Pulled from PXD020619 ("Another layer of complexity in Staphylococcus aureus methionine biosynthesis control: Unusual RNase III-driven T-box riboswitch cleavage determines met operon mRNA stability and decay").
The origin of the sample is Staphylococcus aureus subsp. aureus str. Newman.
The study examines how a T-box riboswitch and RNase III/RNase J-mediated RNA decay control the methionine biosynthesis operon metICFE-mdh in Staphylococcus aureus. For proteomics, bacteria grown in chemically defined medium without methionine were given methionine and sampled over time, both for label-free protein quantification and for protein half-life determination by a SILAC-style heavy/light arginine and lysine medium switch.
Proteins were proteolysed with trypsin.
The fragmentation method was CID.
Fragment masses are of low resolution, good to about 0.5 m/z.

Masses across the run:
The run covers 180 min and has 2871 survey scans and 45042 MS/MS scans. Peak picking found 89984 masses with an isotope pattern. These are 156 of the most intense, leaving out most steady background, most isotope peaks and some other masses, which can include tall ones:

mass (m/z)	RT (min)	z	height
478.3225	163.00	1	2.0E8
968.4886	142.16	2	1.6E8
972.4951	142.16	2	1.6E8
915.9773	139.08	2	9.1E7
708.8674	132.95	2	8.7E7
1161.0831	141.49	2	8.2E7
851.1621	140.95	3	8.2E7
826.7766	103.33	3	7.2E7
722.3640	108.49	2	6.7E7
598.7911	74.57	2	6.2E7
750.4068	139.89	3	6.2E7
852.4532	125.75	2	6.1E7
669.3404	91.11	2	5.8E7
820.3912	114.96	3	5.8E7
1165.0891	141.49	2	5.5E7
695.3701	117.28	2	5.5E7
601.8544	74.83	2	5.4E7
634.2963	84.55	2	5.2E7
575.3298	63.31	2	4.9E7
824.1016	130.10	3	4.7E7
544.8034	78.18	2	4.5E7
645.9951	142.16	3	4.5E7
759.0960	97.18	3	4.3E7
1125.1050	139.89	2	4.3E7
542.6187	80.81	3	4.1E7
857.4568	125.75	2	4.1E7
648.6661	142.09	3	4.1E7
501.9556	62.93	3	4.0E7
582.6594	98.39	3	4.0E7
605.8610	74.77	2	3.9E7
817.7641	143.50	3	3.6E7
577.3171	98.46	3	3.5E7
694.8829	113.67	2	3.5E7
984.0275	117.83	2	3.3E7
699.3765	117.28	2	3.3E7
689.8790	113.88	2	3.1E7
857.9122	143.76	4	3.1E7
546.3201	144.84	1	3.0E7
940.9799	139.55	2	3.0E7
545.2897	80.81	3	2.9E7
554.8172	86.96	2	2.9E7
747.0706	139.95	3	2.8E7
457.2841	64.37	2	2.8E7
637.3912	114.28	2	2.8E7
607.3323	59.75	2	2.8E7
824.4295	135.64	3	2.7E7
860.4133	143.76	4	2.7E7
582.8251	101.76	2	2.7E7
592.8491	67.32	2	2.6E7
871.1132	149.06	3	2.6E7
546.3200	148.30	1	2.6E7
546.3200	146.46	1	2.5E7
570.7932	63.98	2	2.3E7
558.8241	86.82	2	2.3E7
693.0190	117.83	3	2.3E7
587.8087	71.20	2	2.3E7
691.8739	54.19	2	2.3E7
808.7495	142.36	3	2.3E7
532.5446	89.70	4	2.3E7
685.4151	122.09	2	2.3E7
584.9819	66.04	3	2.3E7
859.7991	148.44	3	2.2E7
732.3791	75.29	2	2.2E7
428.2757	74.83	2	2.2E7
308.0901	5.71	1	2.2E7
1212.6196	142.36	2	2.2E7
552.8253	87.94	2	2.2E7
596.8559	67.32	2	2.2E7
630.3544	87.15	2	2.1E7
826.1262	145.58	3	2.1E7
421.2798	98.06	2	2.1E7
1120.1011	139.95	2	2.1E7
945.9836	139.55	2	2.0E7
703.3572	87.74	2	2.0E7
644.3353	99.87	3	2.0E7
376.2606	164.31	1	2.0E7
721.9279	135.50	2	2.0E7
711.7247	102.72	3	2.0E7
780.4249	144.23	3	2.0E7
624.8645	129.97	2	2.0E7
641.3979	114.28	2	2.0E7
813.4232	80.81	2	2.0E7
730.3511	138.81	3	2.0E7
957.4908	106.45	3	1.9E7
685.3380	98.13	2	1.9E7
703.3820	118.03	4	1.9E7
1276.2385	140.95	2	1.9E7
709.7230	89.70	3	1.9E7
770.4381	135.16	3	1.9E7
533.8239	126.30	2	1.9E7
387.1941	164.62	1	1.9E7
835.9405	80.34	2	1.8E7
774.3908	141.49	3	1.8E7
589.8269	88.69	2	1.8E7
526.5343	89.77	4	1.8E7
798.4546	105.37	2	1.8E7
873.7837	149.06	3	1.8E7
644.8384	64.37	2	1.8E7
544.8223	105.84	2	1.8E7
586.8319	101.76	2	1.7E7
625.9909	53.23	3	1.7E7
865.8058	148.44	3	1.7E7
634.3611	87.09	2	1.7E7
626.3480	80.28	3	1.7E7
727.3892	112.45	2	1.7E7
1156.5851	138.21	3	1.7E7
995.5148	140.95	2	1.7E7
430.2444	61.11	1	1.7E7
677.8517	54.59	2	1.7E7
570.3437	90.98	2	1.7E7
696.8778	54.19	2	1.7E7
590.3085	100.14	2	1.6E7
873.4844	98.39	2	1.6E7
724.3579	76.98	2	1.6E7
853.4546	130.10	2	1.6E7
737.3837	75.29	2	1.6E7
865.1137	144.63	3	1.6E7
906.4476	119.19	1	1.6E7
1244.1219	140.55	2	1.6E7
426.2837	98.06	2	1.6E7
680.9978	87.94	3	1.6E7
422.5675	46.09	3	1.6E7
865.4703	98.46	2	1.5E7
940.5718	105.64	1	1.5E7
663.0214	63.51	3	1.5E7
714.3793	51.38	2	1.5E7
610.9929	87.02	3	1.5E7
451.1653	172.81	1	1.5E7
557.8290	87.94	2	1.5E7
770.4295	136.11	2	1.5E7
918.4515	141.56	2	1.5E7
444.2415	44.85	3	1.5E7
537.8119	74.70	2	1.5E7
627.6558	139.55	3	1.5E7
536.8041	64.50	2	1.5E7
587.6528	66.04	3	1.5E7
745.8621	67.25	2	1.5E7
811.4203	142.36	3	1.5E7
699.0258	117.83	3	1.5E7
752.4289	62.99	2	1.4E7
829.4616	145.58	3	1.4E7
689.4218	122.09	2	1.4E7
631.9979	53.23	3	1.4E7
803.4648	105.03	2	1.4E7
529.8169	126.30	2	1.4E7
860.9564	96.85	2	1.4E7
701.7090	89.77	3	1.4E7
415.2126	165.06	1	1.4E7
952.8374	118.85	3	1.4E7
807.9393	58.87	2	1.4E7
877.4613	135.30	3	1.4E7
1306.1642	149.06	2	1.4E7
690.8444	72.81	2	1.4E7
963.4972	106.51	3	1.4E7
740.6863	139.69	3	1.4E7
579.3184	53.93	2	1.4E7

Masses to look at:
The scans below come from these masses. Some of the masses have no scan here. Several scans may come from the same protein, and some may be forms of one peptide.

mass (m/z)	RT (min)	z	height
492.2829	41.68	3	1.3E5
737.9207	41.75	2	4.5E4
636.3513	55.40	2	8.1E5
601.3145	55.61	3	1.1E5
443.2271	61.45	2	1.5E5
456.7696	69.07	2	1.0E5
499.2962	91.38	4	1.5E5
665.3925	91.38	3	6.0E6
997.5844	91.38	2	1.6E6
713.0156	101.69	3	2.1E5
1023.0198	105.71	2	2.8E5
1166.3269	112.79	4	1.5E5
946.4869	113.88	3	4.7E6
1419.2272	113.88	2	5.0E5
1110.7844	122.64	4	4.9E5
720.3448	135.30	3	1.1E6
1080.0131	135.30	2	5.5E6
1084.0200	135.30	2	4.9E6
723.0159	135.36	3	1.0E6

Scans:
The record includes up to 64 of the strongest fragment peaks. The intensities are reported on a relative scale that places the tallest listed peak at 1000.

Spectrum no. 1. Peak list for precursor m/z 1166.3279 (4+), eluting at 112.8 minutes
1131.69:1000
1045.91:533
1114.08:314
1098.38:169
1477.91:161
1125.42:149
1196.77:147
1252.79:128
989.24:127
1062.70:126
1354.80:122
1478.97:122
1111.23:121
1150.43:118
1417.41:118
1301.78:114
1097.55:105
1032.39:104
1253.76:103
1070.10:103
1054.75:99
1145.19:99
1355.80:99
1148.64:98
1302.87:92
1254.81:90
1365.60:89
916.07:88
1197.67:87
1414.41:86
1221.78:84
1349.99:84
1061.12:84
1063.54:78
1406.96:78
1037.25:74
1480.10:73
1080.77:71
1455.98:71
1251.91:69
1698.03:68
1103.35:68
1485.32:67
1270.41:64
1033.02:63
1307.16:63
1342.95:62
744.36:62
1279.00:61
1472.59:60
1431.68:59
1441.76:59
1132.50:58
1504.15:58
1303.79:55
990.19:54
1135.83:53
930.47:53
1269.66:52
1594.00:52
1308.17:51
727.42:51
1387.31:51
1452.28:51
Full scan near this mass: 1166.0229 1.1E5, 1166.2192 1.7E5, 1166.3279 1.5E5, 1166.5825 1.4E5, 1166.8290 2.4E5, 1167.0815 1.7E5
Ranked matches: {"AK[Label:13C(6)15N(2)]ELK[Label:13C(6)15N(2)]EEHGYFEPQQFENPANPEVHELTTGPELLQQFEGK[Label:13C(6)15N(2)]": "90%"}
Peak identities: 727.42 is y6-NH3 | 744.36 is y6 | 916.07 is b15(2+) | 1032.39 is y18(2+) or b26(3+) | 1062.70 is y28(3+) | 1070.10 is b27(3+) | 1080.77 is y19(2+) | 1111.23 is b18(2+) | 1131.69 is b29-H2O(3+) or b29-NH3(3+) | 1196.77 is y10 | 1197.67 is y10 iso1 | 1221.78 is y22(2+) | 1279.00 is y23(2+) | 1349.99 is b35(3+) | 1354.80 is y12 | 1355.80 is y12 iso1 | 1365.60 is b23(2+) | 1455.98 is y13 | 1477.91 is b12 | 1478.97 is b12 iso1 | 1698.03 is y15

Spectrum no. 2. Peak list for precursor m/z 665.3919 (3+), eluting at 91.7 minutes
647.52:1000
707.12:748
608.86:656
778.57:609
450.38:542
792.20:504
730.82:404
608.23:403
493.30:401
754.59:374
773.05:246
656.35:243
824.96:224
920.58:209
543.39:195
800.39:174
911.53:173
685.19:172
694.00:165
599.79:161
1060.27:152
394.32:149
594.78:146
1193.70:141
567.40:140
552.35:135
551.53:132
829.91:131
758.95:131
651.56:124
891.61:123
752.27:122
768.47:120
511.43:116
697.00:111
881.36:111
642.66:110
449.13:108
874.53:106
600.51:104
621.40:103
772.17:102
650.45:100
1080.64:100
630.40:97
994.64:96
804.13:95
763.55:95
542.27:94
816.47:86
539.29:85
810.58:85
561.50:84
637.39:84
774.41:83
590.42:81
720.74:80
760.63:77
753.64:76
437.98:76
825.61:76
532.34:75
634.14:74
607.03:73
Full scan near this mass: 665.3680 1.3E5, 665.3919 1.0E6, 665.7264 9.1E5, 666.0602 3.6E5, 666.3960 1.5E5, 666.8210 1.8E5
Ranked matches: {"AQK[Label:13C(6)15N(2)]PVDNITQIIGGTPVVK[Label:13C(6)15N(2)]": "99%"}
Peak identities: 450.38 is y4 | 532.34 is b5 | 551.53 is y5 | 590.42 is y6-H2O | 608.23 is y6 | 608.86 is b11(2+) | 630.40 is b6-NH3 | 647.52 is b6 | 685.19 is b13-H2O(2+) | 694.00 is b13(2+) | 760.63 is y8-H2O | 778.57 is y8 | 829.91 is y16(2+) | 874.53 is b8 | 891.61 is y9 | 920.58 is b18(2+)

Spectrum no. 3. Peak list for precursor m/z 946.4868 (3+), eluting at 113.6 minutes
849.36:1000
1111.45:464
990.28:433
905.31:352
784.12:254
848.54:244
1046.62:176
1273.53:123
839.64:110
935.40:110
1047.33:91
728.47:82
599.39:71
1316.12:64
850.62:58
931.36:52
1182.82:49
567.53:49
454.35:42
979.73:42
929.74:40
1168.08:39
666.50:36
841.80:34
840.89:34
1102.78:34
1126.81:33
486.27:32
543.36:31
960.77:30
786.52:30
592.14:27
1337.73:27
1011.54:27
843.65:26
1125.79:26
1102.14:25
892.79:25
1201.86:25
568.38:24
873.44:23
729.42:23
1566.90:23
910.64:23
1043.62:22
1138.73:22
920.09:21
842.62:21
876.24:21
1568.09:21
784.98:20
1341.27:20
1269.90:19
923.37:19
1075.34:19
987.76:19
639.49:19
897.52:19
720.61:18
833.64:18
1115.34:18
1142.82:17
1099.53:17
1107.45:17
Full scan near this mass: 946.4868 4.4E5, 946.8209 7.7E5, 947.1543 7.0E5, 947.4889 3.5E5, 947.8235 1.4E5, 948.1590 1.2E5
Ranked matches: {"EYPNIEIVAIEPEASPVLSGGEPGPHK[Label:13C(6)15N(2)]": "99%"}
Peak identities: 486.27 is b4-H2O | 543.36 is y5 | 728.47 is b6-H2O | 784.12 is y16(2+) | 786.52 is y8 | 839.64 is y17-H2O(2+) | 848.54 is y17(2+) | 849.36 is y25(3+) | 873.44 is y9 | 905.31 is y18(2+) | 990.28 is y20(2+) | 1011.54 is b9-H2O | 1046.62 is y21(2+) | 1111.45 is y22(2+) | 1182.82 is y12 | 1273.53 is y25(2+) or b25(2+) | 1566.90 is y16 | 1568.09 is y16 iso1

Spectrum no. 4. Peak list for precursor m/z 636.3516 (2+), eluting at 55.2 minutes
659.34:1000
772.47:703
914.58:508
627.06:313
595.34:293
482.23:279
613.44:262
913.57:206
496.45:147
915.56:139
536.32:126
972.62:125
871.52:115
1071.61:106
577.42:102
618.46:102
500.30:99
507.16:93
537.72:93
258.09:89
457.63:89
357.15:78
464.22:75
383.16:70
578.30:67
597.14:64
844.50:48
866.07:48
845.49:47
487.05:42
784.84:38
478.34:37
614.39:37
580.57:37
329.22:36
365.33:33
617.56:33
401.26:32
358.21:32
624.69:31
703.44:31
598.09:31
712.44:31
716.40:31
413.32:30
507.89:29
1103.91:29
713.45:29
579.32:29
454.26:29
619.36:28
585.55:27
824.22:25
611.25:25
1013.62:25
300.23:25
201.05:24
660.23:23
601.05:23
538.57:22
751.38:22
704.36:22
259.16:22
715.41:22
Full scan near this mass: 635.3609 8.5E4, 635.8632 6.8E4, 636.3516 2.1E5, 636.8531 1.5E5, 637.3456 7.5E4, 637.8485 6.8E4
Ranked matches: {"TVVTVLPSNGER": "99%"}
Peak identities: 300.23 is b3 | 401.26 is b4 | 482.23 is b5-H2O | 500.30 is b5 | 536.32 is y10(2+) | 595.34 is b6-H2O | 613.44 is b6 | 614.39 is b6 iso1 | 627.06 is prec-H2O(2+) | 659.34 is y6 | 660.23 is y6 iso1 | 772.47 is y7 | 871.52 is y8 | 972.62 is y9 | 1071.61 is y10

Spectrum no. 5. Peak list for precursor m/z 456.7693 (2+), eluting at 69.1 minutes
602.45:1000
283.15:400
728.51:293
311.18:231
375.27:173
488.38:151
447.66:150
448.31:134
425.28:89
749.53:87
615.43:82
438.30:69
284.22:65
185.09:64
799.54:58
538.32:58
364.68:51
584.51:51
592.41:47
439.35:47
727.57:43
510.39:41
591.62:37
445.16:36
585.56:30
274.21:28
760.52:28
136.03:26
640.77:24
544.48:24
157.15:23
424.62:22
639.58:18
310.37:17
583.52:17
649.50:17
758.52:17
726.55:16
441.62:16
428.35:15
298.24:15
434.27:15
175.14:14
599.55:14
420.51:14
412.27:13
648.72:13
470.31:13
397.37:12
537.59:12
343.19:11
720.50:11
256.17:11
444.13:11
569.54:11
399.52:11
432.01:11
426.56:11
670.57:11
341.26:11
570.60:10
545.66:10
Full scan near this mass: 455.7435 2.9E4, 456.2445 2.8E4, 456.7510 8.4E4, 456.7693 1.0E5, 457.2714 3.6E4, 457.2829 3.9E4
Ranked matches: {"IALAM[Oxidation]IEK[Label:13C(6)15N(2)]": "99%"}
Peak identities: 157.15 is a2 | 185.09 is b2 | 284.22 is y2 | 447.66 is prec-H2O(2+) | 488.38 is a5 | 544.48 is y4 | 545.66 is y4 iso1 | 615.43 is y5 | 728.51 is y6 | 799.54 is y7

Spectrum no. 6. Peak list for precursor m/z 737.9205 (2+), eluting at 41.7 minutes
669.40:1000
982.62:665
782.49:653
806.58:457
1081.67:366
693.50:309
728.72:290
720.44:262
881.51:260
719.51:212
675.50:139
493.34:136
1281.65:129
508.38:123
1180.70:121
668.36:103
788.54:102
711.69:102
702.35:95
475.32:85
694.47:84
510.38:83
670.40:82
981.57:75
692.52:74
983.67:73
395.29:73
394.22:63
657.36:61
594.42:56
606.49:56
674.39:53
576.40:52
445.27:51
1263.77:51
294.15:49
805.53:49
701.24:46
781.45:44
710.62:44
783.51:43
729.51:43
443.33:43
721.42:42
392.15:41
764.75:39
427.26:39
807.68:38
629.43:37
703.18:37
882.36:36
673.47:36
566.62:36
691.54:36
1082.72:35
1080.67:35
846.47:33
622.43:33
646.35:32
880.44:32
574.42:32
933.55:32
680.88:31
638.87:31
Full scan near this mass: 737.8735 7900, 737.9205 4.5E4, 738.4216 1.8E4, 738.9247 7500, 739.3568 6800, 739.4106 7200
Ranked matches: {"GK[Label:13C(6)15N(2)]TVVTVLPSNGER[Label:13C(6)15N(4)]": "99%"}
Peak identities: 394.22 is b4 | 475.32 is b5-H2O | 493.34 is b5 | 576.40 is b6-H2O | 594.42 is b6 | 669.40 is y6 | 670.40 is y6 iso1 | 675.50 is b7-H2O | 693.50 is b7 | 694.47 is b7 iso1 | 728.72 is prec-H2O(2+) | 782.49 is y7 | 783.51 is y7 iso1 | 788.54 is b8-H2O | 806.58 is b8 | 807.68 is b8 iso1 | 881.51 is y8 | 882.36 is y8 iso1 | 982.62 is y9 | 983.67 is y9 iso1 | 1081.67 is y10 | 1082.72 is y10 iso1 | 1180.70 is y11 | 1263.77 is y12-H2O | 1281.65 is y12

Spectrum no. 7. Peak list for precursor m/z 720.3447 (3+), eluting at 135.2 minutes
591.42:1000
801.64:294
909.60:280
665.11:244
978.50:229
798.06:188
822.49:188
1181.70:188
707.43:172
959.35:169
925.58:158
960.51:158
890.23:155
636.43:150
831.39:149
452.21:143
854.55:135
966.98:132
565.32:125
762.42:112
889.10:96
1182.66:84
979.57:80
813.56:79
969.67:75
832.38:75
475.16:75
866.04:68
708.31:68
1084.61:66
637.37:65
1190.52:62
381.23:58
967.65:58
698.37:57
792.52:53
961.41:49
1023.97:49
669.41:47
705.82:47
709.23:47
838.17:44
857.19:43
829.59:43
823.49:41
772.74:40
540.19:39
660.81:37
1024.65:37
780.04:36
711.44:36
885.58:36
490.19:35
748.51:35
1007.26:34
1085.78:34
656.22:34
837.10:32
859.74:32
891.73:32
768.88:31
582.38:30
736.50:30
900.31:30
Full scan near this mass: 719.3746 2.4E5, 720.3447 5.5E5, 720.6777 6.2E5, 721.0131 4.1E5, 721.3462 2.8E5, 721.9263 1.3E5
Ranked matches: {"EIVSEGTDFPDFDAALAAYK": "99%"}
Peak identities: 381.23 is y3 | 452.21 is y4 | 565.32 is y5 | 591.42 is y11(2+) | 636.43 is y6 | 637.37 is y6 iso1 | 665.11 is y12(2+) | 669.41 is b12(2+) | 698.37 is b7-H2O | 707.43 is y7 | 708.31 is y7 iso1 | 762.42 is b14(2+) | 798.06 is b15(2+) | 801.64 is y15(2+) | 822.49 is y8 | 823.49 is y8 iso1 | 831.39 is b8 | 832.38 is b8 iso1 | 854.55 is b16(2+) | 866.04 is y16(2+) | 890.23 is b17(2+) | 909.60 is y17(2+) | 925.58 is b18(2+) | 959.35 is y18(2+) | 969.67 is y9 | 978.50 is b9 | 979.57 is b9 iso1 | 1084.61 is y10 | 1085.78 is y10 iso1 | 1181.70 is y11 | 1182.66 is y11 iso1 | 1190.52 is b11

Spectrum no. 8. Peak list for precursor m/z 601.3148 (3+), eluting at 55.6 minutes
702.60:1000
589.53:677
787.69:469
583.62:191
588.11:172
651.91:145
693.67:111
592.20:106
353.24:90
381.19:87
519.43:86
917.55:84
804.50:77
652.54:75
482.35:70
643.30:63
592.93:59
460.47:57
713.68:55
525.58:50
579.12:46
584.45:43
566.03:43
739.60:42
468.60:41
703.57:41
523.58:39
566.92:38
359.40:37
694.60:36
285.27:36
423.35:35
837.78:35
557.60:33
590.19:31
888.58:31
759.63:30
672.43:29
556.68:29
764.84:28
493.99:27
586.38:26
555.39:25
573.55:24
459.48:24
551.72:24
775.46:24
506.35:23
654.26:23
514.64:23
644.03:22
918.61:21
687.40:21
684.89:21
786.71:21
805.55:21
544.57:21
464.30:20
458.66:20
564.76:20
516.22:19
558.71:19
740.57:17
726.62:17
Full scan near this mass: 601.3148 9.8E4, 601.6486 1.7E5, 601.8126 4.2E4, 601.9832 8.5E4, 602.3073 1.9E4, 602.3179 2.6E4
Ranked matches: {"EVGLTQEEAKEQTALR": "99%"}
Peak identities: 381.19 is b4-H2O | 519.43 is y14-H2O(3+) | 588.11 is y10(2+) or y5 | 651.91 is y11(2+) | 693.67 is y12-H2O(2+) or y12-NH3(2+) | 702.60 is y12(2+) | 787.69 is y14(2+)

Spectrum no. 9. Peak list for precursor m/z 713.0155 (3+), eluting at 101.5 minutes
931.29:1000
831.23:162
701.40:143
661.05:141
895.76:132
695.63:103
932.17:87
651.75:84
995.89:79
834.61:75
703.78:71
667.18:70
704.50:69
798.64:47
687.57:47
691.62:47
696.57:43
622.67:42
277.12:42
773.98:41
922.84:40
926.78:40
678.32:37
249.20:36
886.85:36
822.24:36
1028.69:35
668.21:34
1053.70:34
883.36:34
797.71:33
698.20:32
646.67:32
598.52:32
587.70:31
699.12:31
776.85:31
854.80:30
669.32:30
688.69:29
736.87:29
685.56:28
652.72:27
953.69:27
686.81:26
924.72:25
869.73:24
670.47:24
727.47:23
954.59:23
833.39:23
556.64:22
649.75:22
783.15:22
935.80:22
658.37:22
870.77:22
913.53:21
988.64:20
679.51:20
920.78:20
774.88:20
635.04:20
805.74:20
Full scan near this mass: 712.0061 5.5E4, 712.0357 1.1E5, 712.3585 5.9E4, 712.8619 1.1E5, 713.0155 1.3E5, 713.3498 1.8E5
Ranked matches: {"FEAENLIEQHQAENWLR[Label:13C(6)15N(4)]": "99%"}
Peak identities: 598.52 is y4 | 661.05 is y10(2+) | 704.50 is b6 | 727.47 is y5 | 798.64 is y6 | 831.23 is y13(2+) | 895.76 is y14(2+) | 931.29 is y15(2+)

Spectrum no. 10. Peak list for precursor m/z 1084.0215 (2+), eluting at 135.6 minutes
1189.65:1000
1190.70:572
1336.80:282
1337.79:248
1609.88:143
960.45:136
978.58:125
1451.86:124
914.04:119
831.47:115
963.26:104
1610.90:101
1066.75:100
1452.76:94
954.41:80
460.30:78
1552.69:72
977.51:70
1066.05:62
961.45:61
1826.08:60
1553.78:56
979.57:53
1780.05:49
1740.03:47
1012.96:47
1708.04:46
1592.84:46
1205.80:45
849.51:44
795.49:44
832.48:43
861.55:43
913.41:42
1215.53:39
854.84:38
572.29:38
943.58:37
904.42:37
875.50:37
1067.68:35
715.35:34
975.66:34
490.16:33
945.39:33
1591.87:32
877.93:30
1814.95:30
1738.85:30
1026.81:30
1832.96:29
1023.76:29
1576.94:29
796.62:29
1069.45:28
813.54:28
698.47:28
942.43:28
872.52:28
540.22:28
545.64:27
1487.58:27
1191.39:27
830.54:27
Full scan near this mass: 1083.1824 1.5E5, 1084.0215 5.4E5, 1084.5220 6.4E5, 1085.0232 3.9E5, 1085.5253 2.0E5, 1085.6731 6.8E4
Compared with scan 7, the neutral mass is about 8.02 Da heavier. Shared peaks include that scan's b8 and b9. Moved by the same mass: that scan's y4 to 460.30, y7 to 715.35, y8 to 830.54, y9 to 977.51, y11 to 1189.65.
Ranked matches: {"EIVSEGTDFPDFDAALAAYK[Label:13C(6)15N(2)]": "99%"}
Peak identities: 460.30 is y4 | 715.35 is y7 | 830.54 is y8 | 831.47 is b8 | 832.48 is b8 iso1 | 960.45 is b9-H2O | 961.45 is b9-H2O iso1 | 963.26 is y18(2+) | 977.51 is y9 | 978.58 is b9 | 979.57 is b9 iso1 | 1189.65 is y11 | 1336.80 is y12 | 1451.86 is y13 | 1576.94 is b15-H2O | 1591.87 is y15-H2O | 1592.84 is y15-NH3 | 1609.88 is y15 | 1610.90 is y15 iso1 | 1708.04 is b16 | 1738.85 is y16 | 1826.08 is y17

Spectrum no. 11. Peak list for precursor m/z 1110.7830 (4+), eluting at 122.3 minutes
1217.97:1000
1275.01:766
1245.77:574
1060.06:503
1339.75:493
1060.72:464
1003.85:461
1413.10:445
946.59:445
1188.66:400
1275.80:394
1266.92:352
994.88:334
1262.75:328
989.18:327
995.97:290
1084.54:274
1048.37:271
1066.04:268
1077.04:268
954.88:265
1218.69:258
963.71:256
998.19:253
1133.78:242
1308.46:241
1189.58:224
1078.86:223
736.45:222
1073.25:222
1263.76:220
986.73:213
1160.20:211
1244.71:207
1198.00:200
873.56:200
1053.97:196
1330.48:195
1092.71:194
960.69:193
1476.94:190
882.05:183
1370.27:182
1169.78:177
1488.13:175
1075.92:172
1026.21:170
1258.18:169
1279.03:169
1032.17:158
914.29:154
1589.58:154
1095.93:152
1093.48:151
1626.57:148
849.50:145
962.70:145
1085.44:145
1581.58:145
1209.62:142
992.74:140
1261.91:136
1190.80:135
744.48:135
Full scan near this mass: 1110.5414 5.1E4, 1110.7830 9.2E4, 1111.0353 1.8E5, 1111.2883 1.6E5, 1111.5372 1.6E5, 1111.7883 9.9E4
Ranked matches: {"ELKEEHGYFEPQQFENPAN[Deamidated]PEVHELTTGPELLQQFEGK": "30%", "ELKEEHGYFEPQQFEN[Deamidated]PANPEVHELTTGPELLQQFEGK": "25%", "ELKEEHGYFEPQQFENPANPEVHELTTGPELLQQFEGK with an M+1 precursor": "20%"}
Peak identities (first sequence): 736.45 is y6 | 744.48 is b12(2+) | 849.50 is y7 | 882.05 is b14(2+) | 914.29 is y16(2+) | 946.59 is b15(2+) | 962.70 is y8 | 963.71 is y17(2+) | 986.73 is b8 | 1003.85 is b16(2+) | 1077.04 is y19(2+) | 1133.78 is b9 | 1169.78 is y21(2+) | 1188.66 is y10 | 1189.58 is y10 iso1 | 1217.97 is y22(2+) | 1244.71 is b10-H2O | 1245.77 is y11 | 1258.18 is b21(2+) | 1262.75 is b10 | 1263.76 is b10 iso1 | 1275.01 is y23(2+) | 1339.75 is y24(2+) | 1413.10 is y25(2+) or b36(3+)

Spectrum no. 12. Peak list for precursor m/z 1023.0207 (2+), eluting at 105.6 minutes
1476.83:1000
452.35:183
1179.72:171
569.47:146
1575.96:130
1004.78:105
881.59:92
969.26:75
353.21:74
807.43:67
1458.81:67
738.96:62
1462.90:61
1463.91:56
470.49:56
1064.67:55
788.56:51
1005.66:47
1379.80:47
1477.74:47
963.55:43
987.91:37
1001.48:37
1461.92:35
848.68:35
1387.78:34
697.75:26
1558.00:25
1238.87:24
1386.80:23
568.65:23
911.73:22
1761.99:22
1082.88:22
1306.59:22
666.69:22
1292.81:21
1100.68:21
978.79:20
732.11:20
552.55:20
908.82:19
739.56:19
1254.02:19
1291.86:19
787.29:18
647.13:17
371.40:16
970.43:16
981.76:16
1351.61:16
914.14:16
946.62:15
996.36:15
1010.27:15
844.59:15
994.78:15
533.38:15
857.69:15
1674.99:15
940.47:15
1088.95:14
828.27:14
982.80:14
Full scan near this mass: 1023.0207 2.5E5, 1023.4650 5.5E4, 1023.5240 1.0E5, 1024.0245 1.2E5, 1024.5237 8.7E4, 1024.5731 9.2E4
Ranked matches: {"[Carbamidomethyl]-LISVVPSIDTGVC[Carbamidomethyl]DQQTR": "70%"}
Peak identities: 371.40 is b3 | 452.35 is b4-H2O | 470.49 is b4 | 552.55 is b5-NH3 | 569.47 is b5 | 666.69 is b6 | 738.96 is y13(2+) | 788.56 is y14(2+) | 807.43 is y6 | 848.68 is b8-H2O | 881.59 is y16(2+) | 963.55 is y8 | 981.76 is b9 | 1082.88 is b10 | 1179.72 is y10 | 1238.87 is b12 | 1292.81 is y11 | 1379.80 is y12 | 1458.81 is y13-H2O | 1476.83 is y13 | 1477.74 is y13 iso1 | 1558.00 is y14-H2O | 1575.96 is y14 | 1761.99 is y16

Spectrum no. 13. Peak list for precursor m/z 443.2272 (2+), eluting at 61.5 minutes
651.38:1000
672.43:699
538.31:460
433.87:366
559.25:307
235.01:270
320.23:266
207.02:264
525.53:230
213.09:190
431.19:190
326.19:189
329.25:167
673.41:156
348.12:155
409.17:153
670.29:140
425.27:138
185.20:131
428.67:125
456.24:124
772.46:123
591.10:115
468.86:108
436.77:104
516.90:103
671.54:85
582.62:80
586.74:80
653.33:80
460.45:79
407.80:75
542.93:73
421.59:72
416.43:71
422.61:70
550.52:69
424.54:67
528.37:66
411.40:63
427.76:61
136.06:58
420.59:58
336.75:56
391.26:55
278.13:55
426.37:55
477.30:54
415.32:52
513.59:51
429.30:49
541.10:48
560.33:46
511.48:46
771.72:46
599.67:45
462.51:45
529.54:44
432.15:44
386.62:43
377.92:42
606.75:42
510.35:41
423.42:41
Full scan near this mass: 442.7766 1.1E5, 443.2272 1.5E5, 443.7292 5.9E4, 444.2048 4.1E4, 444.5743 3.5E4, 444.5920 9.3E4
Ranked matches: {"AYLESFR": "90%"}
Peak identities: 136.06 is Imm-Y | 207.02 is a2 | 235.01 is b2 | 320.23 is a3 | 326.19 is y5(2+) | 348.12 is b3 | 391.26 is y3-H2O | 409.17 is y3 | 433.87 is prec-H2O(2+) | 477.30 is b4 | 538.31 is y4 | 651.38 is y5

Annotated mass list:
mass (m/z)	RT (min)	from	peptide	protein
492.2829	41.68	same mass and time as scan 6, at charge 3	GK[Label:13C(6)15N(2)]TVVTVLPSNGER[Label:13C(6)15N(4)]	cysK
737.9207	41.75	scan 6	GK[Label:13C(6)15N(2)]TVVTVLPSNGER[Label:13C(6)15N(4)]	cysK
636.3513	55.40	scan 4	TVVTVLPSNGER	cysK
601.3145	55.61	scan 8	EVGLTQEEAKEQTALR	SAV1341
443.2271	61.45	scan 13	AYLESFR	SAV1341
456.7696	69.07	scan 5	IALAM[Oxidation]IEK[Label:13C(6)15N(2)]	cysK
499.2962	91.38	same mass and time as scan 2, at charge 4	AQK[Label:13C(6)15N(2)]PVDNITQIIGGTPVVK[Label:13C(6)15N(2)]	cysK
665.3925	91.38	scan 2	AQK[Label:13C(6)15N(2)]PVDNITQIIGGTPVVK[Label:13C(6)15N(2)]	cysK
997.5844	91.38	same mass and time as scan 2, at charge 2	AQK[Label:13C(6)15N(2)]PVDNITQIIGGTPVVK[Label:13C(6)15N(2)]	cysK
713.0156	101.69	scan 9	FEAENLIEQHQAENWLR[Label:13C(6)15N(4)]	protein-serine/threonine phosphatase (A0A0H3K886)
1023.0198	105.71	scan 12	[Carbamidomethyl]-LISVVPSIDTGVC[Carbamidomethyl]DQQTR (uncertain)	tpx, if the peptide is right
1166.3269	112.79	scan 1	AK[Label:13C(6)15N(2)]ELK[Label:13C(6)15N(2)]EEHGYFEPQQFENPANPEVHELTTGPELLQQFEGK[Label:13C(6)15N(2)]	cysK
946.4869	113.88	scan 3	EYPNIEIVAIEPEASPVLSGGEPGPHK[Label:13C(6)15N(2)]	cysK
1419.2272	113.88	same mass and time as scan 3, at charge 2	EYPNIEIVAIEPEASPVLSGGEPGPHK[Label:13C(6)15N(2)]	cysK
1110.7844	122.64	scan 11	ELKEEHGYFEPQQFENPAN[Deamidated]PEVHELTTGPELLQQFEGK (only a guess)	cysK, if the peptide is right
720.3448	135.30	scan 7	EIVSEGTDFPDFDAALAAYK	tpx
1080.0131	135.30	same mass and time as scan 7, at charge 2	EIVSEGTDFPDFDAALAAYK	tpx
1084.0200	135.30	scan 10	EIVSEGTDFPDFDAALAAYK[Label:13C(6)15N(2)]	tpx
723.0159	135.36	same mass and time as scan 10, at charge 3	EIVSEGTDFPDFDAALAAYK[Label:13C(6)15N(2)]	tpx

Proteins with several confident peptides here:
- Scans 1, 2, 3, 4, 5 and 6: 6 peptides of Cysteine synthase (cysK, P63870). These scans cover residues 2-20, 49-56, 131-170, 195-221 and 286-299 of its 310 residues. Scan 11 may belong here too.
- Scans 8 and 13: 2 peptides of UPF0291 protein SAV1341 (SAV1341, P60074). These scans cover residues 20-35 and 37-43 of its 79 residues.